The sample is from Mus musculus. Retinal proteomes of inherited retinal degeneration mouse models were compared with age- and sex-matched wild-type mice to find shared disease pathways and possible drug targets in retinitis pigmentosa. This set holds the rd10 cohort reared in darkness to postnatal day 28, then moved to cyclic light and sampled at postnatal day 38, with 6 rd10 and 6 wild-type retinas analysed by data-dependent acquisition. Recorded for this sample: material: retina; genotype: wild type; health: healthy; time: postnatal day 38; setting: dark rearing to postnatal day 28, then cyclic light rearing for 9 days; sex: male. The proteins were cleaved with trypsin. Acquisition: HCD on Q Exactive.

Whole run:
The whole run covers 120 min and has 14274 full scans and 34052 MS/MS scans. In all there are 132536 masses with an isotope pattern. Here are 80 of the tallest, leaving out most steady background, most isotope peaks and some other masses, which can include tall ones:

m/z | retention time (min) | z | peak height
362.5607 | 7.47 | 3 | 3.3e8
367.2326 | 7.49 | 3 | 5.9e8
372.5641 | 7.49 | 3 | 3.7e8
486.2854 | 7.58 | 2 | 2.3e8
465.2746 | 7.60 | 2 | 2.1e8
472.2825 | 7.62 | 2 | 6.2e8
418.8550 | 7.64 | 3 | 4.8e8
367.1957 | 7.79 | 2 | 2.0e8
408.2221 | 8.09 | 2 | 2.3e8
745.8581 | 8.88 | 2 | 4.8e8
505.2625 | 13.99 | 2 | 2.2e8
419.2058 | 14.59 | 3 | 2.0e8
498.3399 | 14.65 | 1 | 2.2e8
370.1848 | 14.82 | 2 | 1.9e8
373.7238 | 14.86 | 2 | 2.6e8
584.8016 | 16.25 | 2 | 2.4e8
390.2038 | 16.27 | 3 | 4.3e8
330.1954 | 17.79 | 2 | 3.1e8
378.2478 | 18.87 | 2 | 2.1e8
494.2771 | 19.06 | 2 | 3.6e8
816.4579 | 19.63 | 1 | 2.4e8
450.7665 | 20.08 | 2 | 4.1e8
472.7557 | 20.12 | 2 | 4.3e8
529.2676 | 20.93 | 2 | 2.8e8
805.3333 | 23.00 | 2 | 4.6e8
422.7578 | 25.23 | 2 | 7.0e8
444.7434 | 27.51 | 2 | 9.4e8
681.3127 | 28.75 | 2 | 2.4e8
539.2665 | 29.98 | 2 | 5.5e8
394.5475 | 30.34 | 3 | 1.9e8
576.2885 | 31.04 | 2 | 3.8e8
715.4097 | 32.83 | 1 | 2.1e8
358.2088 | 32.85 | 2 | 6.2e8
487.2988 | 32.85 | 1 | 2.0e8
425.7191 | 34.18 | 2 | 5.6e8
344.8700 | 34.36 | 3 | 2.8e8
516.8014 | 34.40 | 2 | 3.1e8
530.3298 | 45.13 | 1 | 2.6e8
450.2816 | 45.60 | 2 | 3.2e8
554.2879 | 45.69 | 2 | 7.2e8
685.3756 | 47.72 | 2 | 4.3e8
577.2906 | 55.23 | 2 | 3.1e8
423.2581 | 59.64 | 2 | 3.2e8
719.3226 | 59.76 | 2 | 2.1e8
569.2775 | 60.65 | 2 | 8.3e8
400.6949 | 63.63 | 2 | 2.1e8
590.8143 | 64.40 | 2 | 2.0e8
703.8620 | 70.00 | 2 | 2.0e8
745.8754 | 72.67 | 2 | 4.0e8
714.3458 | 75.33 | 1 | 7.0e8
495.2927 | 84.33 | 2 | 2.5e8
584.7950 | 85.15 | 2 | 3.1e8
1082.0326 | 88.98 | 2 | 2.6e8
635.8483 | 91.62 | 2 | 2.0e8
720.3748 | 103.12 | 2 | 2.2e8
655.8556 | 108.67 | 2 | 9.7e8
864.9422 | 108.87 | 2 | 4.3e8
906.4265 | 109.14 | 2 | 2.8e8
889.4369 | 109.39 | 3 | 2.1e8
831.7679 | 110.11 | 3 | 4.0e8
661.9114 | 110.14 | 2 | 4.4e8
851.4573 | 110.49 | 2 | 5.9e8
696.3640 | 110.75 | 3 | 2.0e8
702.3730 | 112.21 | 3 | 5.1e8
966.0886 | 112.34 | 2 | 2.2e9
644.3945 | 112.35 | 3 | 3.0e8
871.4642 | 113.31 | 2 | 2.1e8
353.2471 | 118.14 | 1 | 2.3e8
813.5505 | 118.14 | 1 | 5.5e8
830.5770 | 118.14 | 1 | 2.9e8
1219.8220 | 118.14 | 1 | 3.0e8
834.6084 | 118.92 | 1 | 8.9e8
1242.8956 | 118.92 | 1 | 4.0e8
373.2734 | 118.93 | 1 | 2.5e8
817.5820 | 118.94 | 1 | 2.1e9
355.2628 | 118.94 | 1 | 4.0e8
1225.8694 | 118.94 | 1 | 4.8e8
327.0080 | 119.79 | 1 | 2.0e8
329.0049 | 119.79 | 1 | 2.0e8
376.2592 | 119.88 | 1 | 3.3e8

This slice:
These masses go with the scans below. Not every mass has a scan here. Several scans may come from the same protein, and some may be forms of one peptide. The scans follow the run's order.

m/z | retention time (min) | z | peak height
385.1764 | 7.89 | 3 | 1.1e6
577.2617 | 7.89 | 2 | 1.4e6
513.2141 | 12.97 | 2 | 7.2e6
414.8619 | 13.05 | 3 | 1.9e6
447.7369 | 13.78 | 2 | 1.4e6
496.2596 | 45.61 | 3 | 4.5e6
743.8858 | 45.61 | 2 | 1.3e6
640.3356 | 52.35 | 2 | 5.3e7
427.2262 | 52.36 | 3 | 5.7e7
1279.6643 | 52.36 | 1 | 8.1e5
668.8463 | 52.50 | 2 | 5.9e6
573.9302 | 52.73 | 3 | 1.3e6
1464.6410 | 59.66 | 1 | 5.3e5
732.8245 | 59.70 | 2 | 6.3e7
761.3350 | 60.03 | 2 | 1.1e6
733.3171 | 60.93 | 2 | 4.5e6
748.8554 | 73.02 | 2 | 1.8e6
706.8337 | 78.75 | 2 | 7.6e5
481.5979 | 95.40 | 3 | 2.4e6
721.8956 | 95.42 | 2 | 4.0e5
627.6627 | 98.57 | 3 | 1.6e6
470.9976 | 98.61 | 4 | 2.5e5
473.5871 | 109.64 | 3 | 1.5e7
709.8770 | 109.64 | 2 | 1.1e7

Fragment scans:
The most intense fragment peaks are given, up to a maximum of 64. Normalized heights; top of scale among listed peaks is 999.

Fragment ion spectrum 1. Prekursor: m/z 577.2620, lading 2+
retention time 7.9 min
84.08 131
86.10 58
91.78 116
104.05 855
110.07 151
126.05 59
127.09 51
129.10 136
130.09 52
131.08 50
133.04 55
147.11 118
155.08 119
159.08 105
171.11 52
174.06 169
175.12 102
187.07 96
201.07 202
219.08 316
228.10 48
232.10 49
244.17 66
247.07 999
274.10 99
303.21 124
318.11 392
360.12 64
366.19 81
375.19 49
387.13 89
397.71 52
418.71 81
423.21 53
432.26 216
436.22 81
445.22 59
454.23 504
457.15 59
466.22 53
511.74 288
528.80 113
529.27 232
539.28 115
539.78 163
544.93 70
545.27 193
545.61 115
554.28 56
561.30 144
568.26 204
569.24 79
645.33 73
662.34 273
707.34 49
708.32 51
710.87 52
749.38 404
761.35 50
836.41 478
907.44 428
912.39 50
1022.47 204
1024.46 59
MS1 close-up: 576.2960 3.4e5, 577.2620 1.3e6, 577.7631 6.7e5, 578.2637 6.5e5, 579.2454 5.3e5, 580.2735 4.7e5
Suggested sequence: MDASSTEERK
Posterior probability: 0.99
Lower-ranked matches: none close
Source protein: Secretagogin (Scgn, Q91WD9)
Fragment matches: b2 = 247.07 | Imm-M = 104.05 | y8(2+) = 454.23 | y7 = 836.41 | y8 = 907.44 | y6 = 749.38 | b3 = 318.11 | a2 = 219.08 | y9(2+) = 511.74 | y5 = 662.34 | y3 = 432.26 | parent-H2O(2+) = 568.26 | y9 = 1022.47 | y4 = 561.30 | y1-H2O = 129.10 | Imm-K-NH3 = 84.08 | y2 = 303.21 | y1 = 147.11 | int AS = 159.08 | int DAS = 274.10 | int DA = 187.07 | b4-H2O = 387.13 | y6-H2O(2+) = 366.19 | y7(2+) = 418.71 | y5-NH3 = 645.33 | y8-H2O(2+) = 445.22 | y1-NH3 = 130.09 | int AS-CO = 131.08 | y6(2+) = 375.19

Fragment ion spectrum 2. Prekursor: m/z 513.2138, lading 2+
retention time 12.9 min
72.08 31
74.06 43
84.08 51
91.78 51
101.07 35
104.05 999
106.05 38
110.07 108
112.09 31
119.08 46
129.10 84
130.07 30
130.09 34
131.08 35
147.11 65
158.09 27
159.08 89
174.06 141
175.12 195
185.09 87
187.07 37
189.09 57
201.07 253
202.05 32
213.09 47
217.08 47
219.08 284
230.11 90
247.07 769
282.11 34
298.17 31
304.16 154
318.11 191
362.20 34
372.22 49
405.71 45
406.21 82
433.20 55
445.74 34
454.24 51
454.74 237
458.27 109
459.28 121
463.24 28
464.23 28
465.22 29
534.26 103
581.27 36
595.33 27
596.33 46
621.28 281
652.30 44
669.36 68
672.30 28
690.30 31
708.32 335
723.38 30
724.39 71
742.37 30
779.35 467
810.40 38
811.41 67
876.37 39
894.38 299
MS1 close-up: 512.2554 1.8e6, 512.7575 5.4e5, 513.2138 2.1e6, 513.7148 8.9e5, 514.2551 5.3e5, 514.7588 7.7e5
Compared with scan 1, this peptide measures about 128.10 Da lighter. Recurring here: that scan's b2 and b3. Shifted by that mass: scan 1's y2 to 175.12 (y1 here), y3 to 304.16 (y2 here), y4 to 433.20 (y3 here), y5 to 534.26 (y4 here), y6 to 621.28 (y5 here).
Suggested sequence: MDASSTEER
Posterior probability: 0.99
Lower-ranked matches: none close
Source protein: Secretagogin (Scgn, Q91WD9)
Fragment matches: Imm-M = 104.05 | b2 = 247.07 | y7 = 779.35 | y6 = 708.32 | y8 = 894.38 | a2 = 219.08 | y5 = 621.28 | y1 = 175.12 | b3 = 318.11 | y2 = 304.16 | y4 = 534.26 | int AS = 159.08 | int ST = 189.09 | y3 = 433.20 | Imm-T = 74.06 | y8-H2O = 876.37 | int DA = 187.07 | int AS-CO = 131.08 | y6-H2O = 690.30 | Imm-R-NH3 = 112.09 | y1-NH3 = 158.09

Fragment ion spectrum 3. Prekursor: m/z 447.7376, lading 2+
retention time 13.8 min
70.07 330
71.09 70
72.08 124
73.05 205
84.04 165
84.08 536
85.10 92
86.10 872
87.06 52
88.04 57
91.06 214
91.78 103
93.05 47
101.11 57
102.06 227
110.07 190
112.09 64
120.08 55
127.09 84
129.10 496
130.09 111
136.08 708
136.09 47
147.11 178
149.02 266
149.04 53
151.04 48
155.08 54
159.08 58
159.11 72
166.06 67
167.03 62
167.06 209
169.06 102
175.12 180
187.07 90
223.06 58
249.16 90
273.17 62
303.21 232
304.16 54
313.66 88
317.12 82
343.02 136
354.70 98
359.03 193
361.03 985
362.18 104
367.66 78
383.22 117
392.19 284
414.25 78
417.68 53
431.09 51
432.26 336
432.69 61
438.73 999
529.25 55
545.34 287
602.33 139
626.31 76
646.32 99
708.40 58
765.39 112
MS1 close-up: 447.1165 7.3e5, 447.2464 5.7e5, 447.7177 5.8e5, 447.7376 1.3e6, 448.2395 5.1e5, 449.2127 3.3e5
Suggested sequence: EGYIERK
Posterior probability: 0.99
Lower-ranked matches: none close
Source protein: Craniofacial development protein 1 (Cfdp1, O88271)
Fragment matches: parent-H2O(2+) = 438.73 | Imm-L/I = 86.10 | Imm-Y = 136.08 | Imm-K-NH3 = 84.08 | y1-H2O = 129.10 | y3 = 432.26 | y4 = 545.34 | y2 = 303.21 | a1 = 102.06 | y1 = 147.11 | Imm-E-H2O = 84.04 | y6(2+) = 383.22 | y1-NH3 = 130.09 | b2-H2O = 169.06 | y5(2+) = 354.70 | b2 = 187.07 | y3-H2O = 414.25 | Imm-R-NH3 = 112.09 | y4(2+) = 273.17 | y5 = 708.40 | a2 = 159.08 | Imm-K = 101.11

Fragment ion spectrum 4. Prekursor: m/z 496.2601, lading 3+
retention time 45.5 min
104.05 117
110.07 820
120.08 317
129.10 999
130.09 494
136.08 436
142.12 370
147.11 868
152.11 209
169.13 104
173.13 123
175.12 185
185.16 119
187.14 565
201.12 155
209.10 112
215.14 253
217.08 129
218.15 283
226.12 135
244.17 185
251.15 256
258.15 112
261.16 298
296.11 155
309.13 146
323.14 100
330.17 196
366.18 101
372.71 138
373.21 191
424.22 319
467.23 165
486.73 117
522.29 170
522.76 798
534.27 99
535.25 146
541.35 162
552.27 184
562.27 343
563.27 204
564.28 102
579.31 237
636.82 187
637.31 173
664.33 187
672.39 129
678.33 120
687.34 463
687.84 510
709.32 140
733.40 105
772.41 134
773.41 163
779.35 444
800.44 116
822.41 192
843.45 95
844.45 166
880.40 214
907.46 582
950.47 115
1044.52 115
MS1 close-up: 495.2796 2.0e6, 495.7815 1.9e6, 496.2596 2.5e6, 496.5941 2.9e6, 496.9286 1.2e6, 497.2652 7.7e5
Suggested sequence: LTDIHGNALQYNK
Posterior probability: 0.99
Lower-ranked matches: none close
Source protein: 3'(2'),5'-bisphosphate nucleotidase 1 (Bpnt1, Q9Z0S1)
Fragment matches: y1-H2O = 129.10 | y1 = 147.11 | Imm-H = 110.07 | y9(2+) = 522.76 | y8 = 907.46 | a2 = 187.14 | y12(2+) iso1 = 687.84 | y1-NH3 = 130.09 | y12(2+) = 687.34 | Imm-Y = 136.08 | y3 = 424.22 | y2 = 261.16 | int IH = 251.15 | b2 = 215.14 | y10(2+) = 579.31 | b3 = 330.17 | b8 = 822.41 | y11(2+) = 636.82 | y4 = 552.27 | int TDIH = 467.23 | int HGN = 309.13 | y4-NH3 = 535.25 | int TD = 217.08 | y9 = 1044.52 | int DIH = 366.18 | y4-H2O = 534.27

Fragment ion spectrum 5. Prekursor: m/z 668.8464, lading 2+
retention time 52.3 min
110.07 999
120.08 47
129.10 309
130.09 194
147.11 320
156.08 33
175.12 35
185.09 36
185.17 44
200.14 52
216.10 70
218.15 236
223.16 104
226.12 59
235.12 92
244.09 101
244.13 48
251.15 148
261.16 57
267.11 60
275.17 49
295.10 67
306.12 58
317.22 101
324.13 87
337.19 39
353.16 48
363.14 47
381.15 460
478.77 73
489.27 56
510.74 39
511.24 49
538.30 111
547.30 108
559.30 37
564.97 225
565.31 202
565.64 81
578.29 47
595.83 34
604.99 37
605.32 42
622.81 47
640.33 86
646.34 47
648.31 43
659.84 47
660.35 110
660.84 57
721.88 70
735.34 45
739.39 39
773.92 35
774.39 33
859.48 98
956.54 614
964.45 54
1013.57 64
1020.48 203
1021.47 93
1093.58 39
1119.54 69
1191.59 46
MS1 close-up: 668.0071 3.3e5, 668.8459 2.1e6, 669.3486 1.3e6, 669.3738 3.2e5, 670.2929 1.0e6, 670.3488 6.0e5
Suggested sequence: [+57.0215]-GEHPGLSIGDVAK
Posterior probability: 0.55
Lower-ranked matches: GE[+57.0215]HPGLSIGDVAK [0.15]
Source protein: High mobility group protein B1 (Hmgb1, P63158), if the peptide is right
Fragment matches, taking the likeliest candidate: Imm-H = 110.07 | y10 = 956.54 | b3 = 381.15 | y1 = 147.11 | y1-H2O = 129.10 | y2 = 218.15 | b10 = 1020.48 | y1-NH3 = 130.09 | y11-H2O(2+) = 538.30 | y11(2+) = 547.30 | b2 = 244.09 | y3 = 317.22 | y9 = 859.48 | int HP = 235.12 | y10(2+) = 478.77 | a2 = 216.10 | b11 = 1119.54 | int EH = 267.11 | y5 = 489.27 | y2-H2O = 200.14 | b10(2+) iso1 = 511.24 | a3 = 353.16 | parent-H2O(2+) = 659.84 | b3-H2O = 363.14 | b7 = 735.34 | b6 = 648.31 | b10(2+) = 510.74

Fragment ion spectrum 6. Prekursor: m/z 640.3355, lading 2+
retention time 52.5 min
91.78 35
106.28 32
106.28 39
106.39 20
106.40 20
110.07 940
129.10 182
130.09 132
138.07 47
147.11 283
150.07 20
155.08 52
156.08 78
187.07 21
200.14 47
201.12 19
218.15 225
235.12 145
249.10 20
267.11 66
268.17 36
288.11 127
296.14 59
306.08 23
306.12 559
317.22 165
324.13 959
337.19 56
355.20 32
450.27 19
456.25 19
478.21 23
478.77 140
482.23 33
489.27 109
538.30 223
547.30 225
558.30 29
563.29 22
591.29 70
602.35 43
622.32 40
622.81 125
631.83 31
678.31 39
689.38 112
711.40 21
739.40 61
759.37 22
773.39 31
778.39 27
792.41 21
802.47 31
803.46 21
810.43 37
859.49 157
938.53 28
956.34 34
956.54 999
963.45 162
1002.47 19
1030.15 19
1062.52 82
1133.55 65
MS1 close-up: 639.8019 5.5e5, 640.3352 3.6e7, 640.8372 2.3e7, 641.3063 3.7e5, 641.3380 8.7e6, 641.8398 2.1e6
Suggested sequence: GEHPGLSIGDVAK
Posterior probability: 0.99
Lower-ranked matches: none close
Source protein: High mobility group protein B1 (Hmgb1, P63158)
Fragment matches: y10 = 956.54 | b3 = 324.13 | Imm-H = 110.07 | b3-H2O = 306.12 | y1 = 147.11 | y11(2+) = 547.30 | y2 = 218.15 | y11-H2O(2+) = 538.30 | y1-H2O = 129.10 | y3 = 317.22 | b10 = 963.45 | y9 = 859.49 | int HP = 235.12 | y10(2+) = 478.77 | y1-NH3 = 130.09 | y7 = 689.38 | y5 = 489.27 | b11 = 1062.52 | b6 = 591.29 | int EH = 267.11 | b12 = 1133.55 | a3 = 296.14 | int PG = 155.08 | y2-H2O = 200.14 | y6 = 602.35 | b7 = 678.31 | int PGL = 268.17 | b10(2+) = 482.23 | int PGLS = 355.20 | y8 = 802.47 | b8-H2O = 773.39 | y10-H2O = 938.53 | b5 = 478.21 | b2 = 187.07 | int EH-H2O = 249.10 | y2-NH3 = 201.12

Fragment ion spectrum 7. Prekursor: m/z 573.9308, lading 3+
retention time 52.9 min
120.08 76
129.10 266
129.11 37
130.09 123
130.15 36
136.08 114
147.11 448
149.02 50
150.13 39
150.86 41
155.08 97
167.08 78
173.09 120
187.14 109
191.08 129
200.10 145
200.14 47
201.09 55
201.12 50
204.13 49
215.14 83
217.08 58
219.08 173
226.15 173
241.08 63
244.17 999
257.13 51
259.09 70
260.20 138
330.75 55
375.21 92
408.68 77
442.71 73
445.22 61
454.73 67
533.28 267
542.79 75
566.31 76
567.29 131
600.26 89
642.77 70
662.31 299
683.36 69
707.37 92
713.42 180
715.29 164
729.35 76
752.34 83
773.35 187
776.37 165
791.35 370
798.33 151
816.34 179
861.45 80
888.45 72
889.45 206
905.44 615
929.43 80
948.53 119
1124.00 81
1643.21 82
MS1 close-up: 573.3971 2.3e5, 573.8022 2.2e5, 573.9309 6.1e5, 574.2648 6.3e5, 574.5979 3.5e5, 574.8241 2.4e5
Suggested sequence: LMHM[+15.9949]ADTIEEGTMPK
Posterior probability: 0.55
Lower-ranked matches: LM[+15.9949]HMADTIEEGTMPK [0.40]
Source protein: Guanine nucleotide-binding protein G(t) subunit alpha-1 (Gnat1, P20612)
Fragment matches, taking the likeliest candidate: y2 = 244.17 | y1 = 147.11 | y7 = 791.35 | y6 = 662.31 | y5 = 533.28 | y1-H2O = 129.10 | y7-H2O = 773.35 | b7 = 816.34 | y2-H2O = 226.15 | int M[+15.9949]A = 219.08 | b6 = 715.29 | b7-H2O = 798.33 | int M[+15.9949]A-CO = 191.08 | y1-NH3 = 130.09 | int TI-CO = 187.14 | y3 = 375.21 | b5 = 600.26 | b7-CH4SO = 752.34 | int TI = 215.14 | b8 = 929.43 | b7(2+) = 408.68 | int EE = 259.09 | int EE-H2O = 241.08 | int DT = 217.08

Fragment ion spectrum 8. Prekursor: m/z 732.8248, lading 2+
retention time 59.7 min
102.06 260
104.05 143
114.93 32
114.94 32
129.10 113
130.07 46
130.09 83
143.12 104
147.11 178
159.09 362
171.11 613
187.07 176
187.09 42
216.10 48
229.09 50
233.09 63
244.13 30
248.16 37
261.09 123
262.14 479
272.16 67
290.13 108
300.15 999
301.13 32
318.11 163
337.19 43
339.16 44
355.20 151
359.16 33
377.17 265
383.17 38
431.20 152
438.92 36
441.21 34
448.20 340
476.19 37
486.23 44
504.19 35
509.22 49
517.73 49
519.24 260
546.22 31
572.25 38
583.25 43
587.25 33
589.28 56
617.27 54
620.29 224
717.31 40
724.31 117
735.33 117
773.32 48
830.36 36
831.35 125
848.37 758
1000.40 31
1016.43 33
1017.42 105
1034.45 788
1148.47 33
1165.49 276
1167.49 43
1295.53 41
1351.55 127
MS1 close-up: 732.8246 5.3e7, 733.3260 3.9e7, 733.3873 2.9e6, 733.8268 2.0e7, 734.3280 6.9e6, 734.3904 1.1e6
Suggested sequence: LGEMWNNTAADDK
Posterior probability: 0.99
Lower-ranked matches: none close
Source protein: High mobility group protein B1 (Hmgb1, P63158)
Fragment matches: b3 = 300.15 | y9 = 1034.45 | y8 = 848.37 | b2 = 171.11 | y2 = 262.14 | Imm-W = 159.09 | y4 = 448.20 | y10 = 1165.49 | y3 = 377.17 | y5 = 519.24 | Imm-E = 102.06 | y6 = 620.29 | y1 = 147.11 | int GE = 187.07 | int GEM = 318.11 | b4 = 431.20 | Imm-M = 104.05 | y12 = 1351.55 | y8-NH3 = 831.35 | int EM = 261.09 | parent-NH3(2+) = 724.31 | y1-H2O = 129.10 | y9-NH3 = 1017.42 | a2 = 143.12 | y1-NH3 = 130.09 | a3 = 272.16 | int EM-CO = 233.09 | a5 = 589.28 | b5 = 617.27 | int NN = 229.09 | y9(2+) = 517.73 | y9-NH3(2+) = 509.22 | int NT = 216.10 | y10(2+) = 583.25 | y8-H2O = 830.36 | int GEMW = 504.19 | y10-NH3 = 1148.47 | y3-H2O = 359.16 | y9-H2O = 1016.43 | int WN = 301.13 | y2-H2O = 244.13

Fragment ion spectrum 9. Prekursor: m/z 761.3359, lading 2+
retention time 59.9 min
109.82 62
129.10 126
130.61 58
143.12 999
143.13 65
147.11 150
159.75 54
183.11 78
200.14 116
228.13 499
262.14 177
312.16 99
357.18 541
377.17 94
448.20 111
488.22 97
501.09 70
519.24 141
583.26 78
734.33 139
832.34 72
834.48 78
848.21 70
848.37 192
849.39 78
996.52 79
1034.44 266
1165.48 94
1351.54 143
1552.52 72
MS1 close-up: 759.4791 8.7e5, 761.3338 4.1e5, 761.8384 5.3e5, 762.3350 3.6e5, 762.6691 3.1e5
Relative to scan 8, the neutral mass is about 57.02 Da heavier. Shared peaks include that scan's y3, y4, y5, y8, y9, y10, y10(2+) and y12. Shifted by that mass: scan 8's b2 to 228.13, b3 to 357.18, b4 to 488.22.
Suggested sequence: [+57.0215]-LGEMWNNTAADDK
Posterior probability: 0.85
Lower-ranked matches: none close
Source protein: High mobility group protein B1 (Hmgb1, P63158)
Fragment matches: a1 = 143.12 | b3 = 357.18 | b2 = 228.13 | y9 = 1034.44 | y8 = 848.37 | y2 = 262.14 | y1 = 147.11 | y12 = 1351.54 | y5 = 519.24 | y7 = 734.33 | y1-H2O = 129.10 | a2 = 200.14 | y4 = 448.20 | b4 = 488.22 | y3 = 377.17 | y10 = 1165.48 | y10(2+) = 583.26

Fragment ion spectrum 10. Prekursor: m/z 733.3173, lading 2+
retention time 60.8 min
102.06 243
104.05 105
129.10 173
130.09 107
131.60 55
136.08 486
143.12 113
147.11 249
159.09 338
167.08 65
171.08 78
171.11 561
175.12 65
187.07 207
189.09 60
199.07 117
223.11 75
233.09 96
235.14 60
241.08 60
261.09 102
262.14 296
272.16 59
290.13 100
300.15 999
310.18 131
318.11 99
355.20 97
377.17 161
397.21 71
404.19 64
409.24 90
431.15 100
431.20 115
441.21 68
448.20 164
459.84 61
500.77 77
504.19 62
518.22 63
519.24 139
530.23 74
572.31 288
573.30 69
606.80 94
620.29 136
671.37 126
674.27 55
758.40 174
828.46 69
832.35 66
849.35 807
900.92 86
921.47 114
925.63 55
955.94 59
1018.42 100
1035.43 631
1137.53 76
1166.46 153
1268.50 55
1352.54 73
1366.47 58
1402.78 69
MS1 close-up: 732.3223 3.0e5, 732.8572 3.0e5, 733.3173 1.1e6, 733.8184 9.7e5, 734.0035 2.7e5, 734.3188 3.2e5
Compared with scan 8, this peptide measures about 0.99 Da heavier. Recurring here: that scan's b2, b3, y1, y2, y3, y4, y5 and y6. Shifted by that mass, divided by the ion's charge: that scan's y8 to 849.35, y9 to 1035.43, y9(2+) to 518.22, y10 to 1166.46, y12 to 1352.54.
Suggested sequence: LGEMWNN[+0.9840]TAADDK
Posterior probability: 0.55
Lower-ranked matches: LGEMWN[+0.9840]NTAADDK [0.45]
Source protein: High mobility group protein B1 (Hmgb1, P63158)
Fragment matches, taking the likeliest candidate: b3 = 300.15 | y8 = 849.35 | y9 = 1035.43 | b2 = 171.11 | Imm-W = 159.09 | y2 = 262.14 | y1 = 147.11 | Imm-E = 102.06 | int GE = 187.07 | y1-H2O = 129.10 | y4 = 448.20 | y3 = 377.17 | y10 = 1166.46 | y5 = 519.24 | y6 = 620.29 | a2 = 143.12 | y1-NH3 = 130.09 | Imm-M = 104.05 | int EM = 261.09 | b9 = 1018.42 | int EM-CO = 233.09 | y12 = 1352.54 | y9(2+) = 518.22 | a3 = 272.16

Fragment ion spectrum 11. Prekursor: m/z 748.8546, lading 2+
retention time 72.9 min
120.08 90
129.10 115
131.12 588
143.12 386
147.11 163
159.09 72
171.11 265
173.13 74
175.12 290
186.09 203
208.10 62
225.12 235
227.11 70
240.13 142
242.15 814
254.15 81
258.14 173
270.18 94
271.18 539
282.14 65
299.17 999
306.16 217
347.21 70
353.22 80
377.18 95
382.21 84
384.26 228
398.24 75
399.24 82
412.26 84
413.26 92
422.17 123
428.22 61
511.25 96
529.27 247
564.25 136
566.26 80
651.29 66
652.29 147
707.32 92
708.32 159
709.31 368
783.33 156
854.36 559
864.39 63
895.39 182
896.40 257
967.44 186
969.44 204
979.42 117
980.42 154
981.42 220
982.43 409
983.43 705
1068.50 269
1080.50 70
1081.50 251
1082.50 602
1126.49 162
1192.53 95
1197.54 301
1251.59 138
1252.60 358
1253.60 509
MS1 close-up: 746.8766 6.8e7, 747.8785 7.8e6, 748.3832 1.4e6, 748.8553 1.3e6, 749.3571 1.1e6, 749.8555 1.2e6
Suggested sequence: VASLFDSNQIC[+57.0215]DK
Posterior probability: 0.90
Lower-ranked matches: none close
Source protein: EPM2A-interacting protein 1 (Epm2aip1, Q8VEH5)
Fragment matches: a2 = 143.12 | b2 = 171.11 | b3 = 258.14 | y1 = 147.11 | y9 = 1126.49 | b3-H2O = 240.13 | y3 = 422.17 | y8 = 979.42 | y1-H2O = 129.10 | Imm-F = 120.08 | b4-H2O = 353.22 | y7 = 864.39
Probable co-eluting peptide: AGGIETIANEYSDR, charge 2, m/z 748.35; its peaks: y1 = 175.12 | b3 = 186.09 | b4 = 299.17 | y3 = 377.18 | b5 = 428.22 | y6 = 783.33 | y7 = 854.36 | y9 = 1068.50 | y10 = 1197.54

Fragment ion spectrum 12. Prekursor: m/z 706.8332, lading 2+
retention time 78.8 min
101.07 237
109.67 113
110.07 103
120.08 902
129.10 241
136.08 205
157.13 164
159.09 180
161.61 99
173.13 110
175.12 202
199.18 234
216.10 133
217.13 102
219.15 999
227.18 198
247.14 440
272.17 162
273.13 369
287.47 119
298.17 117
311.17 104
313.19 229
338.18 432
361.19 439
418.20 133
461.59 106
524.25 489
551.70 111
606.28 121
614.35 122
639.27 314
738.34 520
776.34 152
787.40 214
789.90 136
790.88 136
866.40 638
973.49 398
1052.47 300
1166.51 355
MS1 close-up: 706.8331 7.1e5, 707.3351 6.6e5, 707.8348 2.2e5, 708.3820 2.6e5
Suggested sequence: FVNWQVDGEYR
Posterior probability: 0.99
Lower-ranked matches: none close
Source protein: Mitochondrial import receptor subunit TOM40 homolog (Tomm40, Q9QYA2)
Fragment matches: a2 = 219.15 | Imm-F = 120.08 | y7 = 866.40 | y6 = 738.34 | y4 = 524.25 | b2 = 247.14 | b3 = 361.19 | y2 = 338.18 | y9 = 1166.51 | y5 = 639.27 | y8 = 1052.47 | Imm-Q = 101.07 | Imm-Y = 136.08 | y1 = 175.12 | Imm-W = 159.09

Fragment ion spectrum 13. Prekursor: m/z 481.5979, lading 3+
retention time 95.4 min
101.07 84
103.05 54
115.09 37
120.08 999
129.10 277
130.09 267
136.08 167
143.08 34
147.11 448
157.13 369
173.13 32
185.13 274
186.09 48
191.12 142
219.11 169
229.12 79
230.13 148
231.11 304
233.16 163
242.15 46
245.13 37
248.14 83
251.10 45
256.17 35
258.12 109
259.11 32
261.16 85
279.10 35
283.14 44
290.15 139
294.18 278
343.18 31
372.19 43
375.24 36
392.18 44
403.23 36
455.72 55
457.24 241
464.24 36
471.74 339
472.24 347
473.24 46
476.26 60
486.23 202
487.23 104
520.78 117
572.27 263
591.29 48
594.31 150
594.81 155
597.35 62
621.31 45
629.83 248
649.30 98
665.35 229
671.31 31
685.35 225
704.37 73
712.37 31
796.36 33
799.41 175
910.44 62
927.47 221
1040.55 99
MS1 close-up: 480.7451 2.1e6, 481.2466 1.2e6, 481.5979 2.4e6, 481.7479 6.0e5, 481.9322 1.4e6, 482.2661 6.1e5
Suggested sequence: IAAFLQSDRFFK
Posterior probability: 0.99
Lower-ranked matches: none close
Source protein: Glutathione S-transferase Mu 5 (Gstm5, P48774)
Fragment matches: Imm-F = 120.08 | y1 = 147.11 | a2 = 157.13 | y2 = 294.18 | y1-H2O = 129.10 | b2 = 185.13 | y1-NH3 = 130.09 | y10(2+) = 629.83 | y11(2+) = 665.35 | y7 = 927.47 | y6 = 799.41 | int AF = 219.11 | int FL-CO = 233.16 | y9(2+) iso1 = 594.81 | y9(2+) = 594.31 | int AF-CO = 191.12 | int AAF = 290.15 | y8(2+) = 520.78 | int QSDR = 487.23 | y8 = 1040.55 | int FL = 261.16 | Imm-Q = 101.07 | y7-NH3 = 910.44 | y4 = 597.35 | y7-NH3(2+) = 455.72 | int LQ = 242.15 | int AA-CO = 115.09 | b4 = 403.23 | y7(2+) = 464.24 | a4 = 375.24 | b3 = 256.17 | int AA = 143.08 | y5 = 712.37

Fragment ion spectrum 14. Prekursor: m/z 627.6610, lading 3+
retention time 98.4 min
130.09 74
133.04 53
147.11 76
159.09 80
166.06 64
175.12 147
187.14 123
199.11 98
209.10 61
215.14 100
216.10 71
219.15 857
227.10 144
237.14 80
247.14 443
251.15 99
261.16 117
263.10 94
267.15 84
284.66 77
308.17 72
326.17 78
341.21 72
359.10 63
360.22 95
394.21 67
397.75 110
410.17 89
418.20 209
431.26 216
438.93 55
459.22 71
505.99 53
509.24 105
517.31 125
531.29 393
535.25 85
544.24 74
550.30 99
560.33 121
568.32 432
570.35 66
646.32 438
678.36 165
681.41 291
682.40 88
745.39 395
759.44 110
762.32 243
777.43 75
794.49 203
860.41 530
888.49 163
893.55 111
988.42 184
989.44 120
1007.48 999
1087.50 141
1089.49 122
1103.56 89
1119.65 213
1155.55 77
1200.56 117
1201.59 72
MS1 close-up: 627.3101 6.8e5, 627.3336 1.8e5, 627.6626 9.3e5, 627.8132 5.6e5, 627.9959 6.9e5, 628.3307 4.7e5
Suggested sequence: KWDTC[+57.0215]APEVILHAVGGK
Posterior probability: 0.99
Lower-ranked matches: none close
Source protein: 3'(2'),5'-bisphosphate nucleotidase 1 (Bpnt1, Q9Z0S1)
Fragment matches: y6 = 568.32 | y7 = 681.41 | b6 = 762.32 | y5 = 431.26 | y11 = 1119.65 | y8 = 794.49 | b8 = 988.42 | b9 = 1087.50 | y11(2+) = 560.33 | y3 = 261.16 | b10 = 1200.56 | y9 = 893.55 | y8(2+) = 397.75 | y4 = 360.22 | b9-H2O(2+) = 535.25 | Imm-W = 159.09 | int PEV = 326.17 | y6(2+) = 284.66 | y1 = 147.11 | b9(2+) = 544.24 | y1-NH3 = 130.09 | y7(2+) = 341.21 | int HAV = 308.17 | Imm-C(cam) = 133.04
Probable co-eluting peptide: VFFDVDIGGER, charge 2, m/z 627.31; its peaks: y1 = 175.12 | b2 = 247.14 | b3 = 394.21 | y4 = 418.20 | y5 = 531.29 | y6 = 646.32 | y7 = 745.39 | y8 = 860.41 | y9 = 1007.48

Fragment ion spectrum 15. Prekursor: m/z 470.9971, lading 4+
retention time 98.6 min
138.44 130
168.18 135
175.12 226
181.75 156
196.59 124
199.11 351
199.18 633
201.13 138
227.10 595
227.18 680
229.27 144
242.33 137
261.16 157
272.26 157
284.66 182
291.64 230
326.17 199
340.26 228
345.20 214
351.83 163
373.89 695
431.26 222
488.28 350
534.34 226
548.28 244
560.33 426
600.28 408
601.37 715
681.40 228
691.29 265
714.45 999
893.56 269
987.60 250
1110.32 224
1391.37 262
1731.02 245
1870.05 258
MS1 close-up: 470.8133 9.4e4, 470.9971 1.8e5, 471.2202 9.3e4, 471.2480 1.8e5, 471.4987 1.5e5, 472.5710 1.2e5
Same neutral mass as scan 14, in a different charge state and at about the same time. The peaks in common include that scan's y3, y5, y6(2+), y7, y9 and y11(2+).
Suggested sequence: KWDTC[+57.0215]APEVILHAVGGK
Posterior probability: 0.90
Lower-ranked matches: none close
Source protein: 3'(2'),5'-bisphosphate nucleotidase 1 (Bpnt1, Q9Z0S1)
Fragment matches: y11(3+) = 373.89 | y11(2+) = 560.33 | y9 = 893.56 | b5 = 691.29 | y7 = 681.40 | y5 = 431.26 | int PEV = 326.17 | y6(2+) = 284.66 | y3 = 261.16

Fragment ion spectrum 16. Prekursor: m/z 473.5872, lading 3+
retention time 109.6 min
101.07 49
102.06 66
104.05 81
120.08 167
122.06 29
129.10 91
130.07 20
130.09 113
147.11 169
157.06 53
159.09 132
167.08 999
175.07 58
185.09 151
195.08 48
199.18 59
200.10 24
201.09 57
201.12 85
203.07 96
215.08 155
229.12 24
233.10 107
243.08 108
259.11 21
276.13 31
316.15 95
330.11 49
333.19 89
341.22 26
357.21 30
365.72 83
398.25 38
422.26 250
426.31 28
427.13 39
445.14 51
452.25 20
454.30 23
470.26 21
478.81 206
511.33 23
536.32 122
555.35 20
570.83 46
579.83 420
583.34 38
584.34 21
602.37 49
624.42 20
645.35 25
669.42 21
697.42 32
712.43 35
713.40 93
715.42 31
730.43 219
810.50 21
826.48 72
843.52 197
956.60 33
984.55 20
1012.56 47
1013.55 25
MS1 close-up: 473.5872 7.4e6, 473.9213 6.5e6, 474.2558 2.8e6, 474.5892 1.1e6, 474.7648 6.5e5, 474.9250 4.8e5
Suggested sequence: EMSDIIQRLWK
Posterior probability: 0.99
Lower-ranked matches: none close
Source protein: Guanine nucleotide-binding protein G(t) subunit alpha-1 (Gnat1, P20612)
Fragment matches: y9(2+) = 579.83 | y6(2+) = 422.26 | y5 = 730.43 | y7(2+) = 478.81 | y6 = 843.52 | y1 = 147.11 | Imm-W = 159.09 | y8(2+) = 536.32 | y1-NH3 = 130.09 | b2-H2O = 243.08 | a2 = 233.10 | int SD = 203.07 | int SDI = 316.15 | y5-NH3 = 713.40 | y1-H2O = 129.10 | y2 = 333.19 | int DI-CO = 201.12 | y5(2+) = 365.72 | Imm-M = 104.05 | a1 = 102.06 | int SD-CO = 175.07 | b4-H2O = 445.14 | b3-H2O = 330.11 | y4 = 602.37 | Imm-Q = 101.07 | y9-H2O(2+) = 570.83 | int IQR = 398.25 | y7 = 956.60 | y5-NH3(2+) = 357.21 | y10(2+) = 645.35 | int DI = 229.12 | int IIQR = 511.33 | int DIIQ = 470.26

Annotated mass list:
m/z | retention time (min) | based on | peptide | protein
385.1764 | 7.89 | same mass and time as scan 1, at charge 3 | MDASSTEERK | Scgn
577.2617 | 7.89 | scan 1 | MDASSTEERK | Scgn
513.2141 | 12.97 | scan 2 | MDASSTEER | Scgn
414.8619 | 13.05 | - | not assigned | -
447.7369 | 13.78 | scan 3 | EGYIERK | Cfdp1
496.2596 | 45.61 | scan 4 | LTDIHGNALQYNK | Bpnt1
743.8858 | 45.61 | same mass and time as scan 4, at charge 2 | LTDIHGNALQYNK | Bpnt1
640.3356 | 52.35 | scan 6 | GEHPGLSIGDVAK | Hmgb1
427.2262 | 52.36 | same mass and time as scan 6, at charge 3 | GEHPGLSIGDVAK | Hmgb1
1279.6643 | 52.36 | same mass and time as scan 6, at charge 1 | GEHPGLSIGDVAK | Hmgb1
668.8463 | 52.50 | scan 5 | [+57.0215]-GEHPGLSIGDVAK (uncertain) | Hmgb1, if the peptide is right
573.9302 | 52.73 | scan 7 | LMHM[+15.9949]ADTIEEGTMPK (site uncertain) | Gnat1
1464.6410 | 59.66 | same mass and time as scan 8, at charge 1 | LGEMWNNTAADDK | Hmgb1
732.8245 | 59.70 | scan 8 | LGEMWNNTAADDK | Hmgb1
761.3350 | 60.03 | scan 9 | [+57.0215]-LGEMWNNTAADDK | Hmgb1
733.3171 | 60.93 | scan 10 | LGEMWNN[+0.9840]TAADDK (site uncertain) | Hmgb1
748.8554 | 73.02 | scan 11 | VASLFDSNQIC[+57.0215]DK | Epm2aip1
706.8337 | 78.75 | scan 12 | FVNWQVDGEYR | Tomm40
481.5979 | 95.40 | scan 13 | IAAFLQSDRFFK | Gstm5
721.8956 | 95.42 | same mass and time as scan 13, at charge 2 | IAAFLQSDRFFK | Gstm5
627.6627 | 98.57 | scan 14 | KWDTC[+57.0215]APEVILHAVGGK | Bpnt1
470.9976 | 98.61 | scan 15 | KWDTC[+57.0215]APEVILHAVGGK | Bpnt1
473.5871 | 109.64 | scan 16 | EMSDIIQRLWK | Gnat1
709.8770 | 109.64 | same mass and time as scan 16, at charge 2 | EMSDIIQRLWK | Gnat1

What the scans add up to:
- Scans 1 and 2: 2 peptides of Secretagogin (Scgn, Q91WD9). These scans cover residues 190-199 of its 276 residues.
- Scans 4, 14 and 15: 2 peptides of 3'(2'),5'-bisphosphate nucleotidase 1 (Bpnt1, Q9Z0S1). These scans cover residues 245-274 of its 308 residues.
- Scans 6, 8, 9 and 10: 2 peptides of High mobility group protein B1 (Hmgb1, P63158). These scans cover residues 115-127 and 129-141 of its 215 residues. Scan 5 may belong here too.
- Scans 7 and 16: 2 peptides of Guanine nucleotide-binding protein G(t) subunit alpha-1 (Gnat1, P20612). These scans cover residues 103-128 of its 350 residues.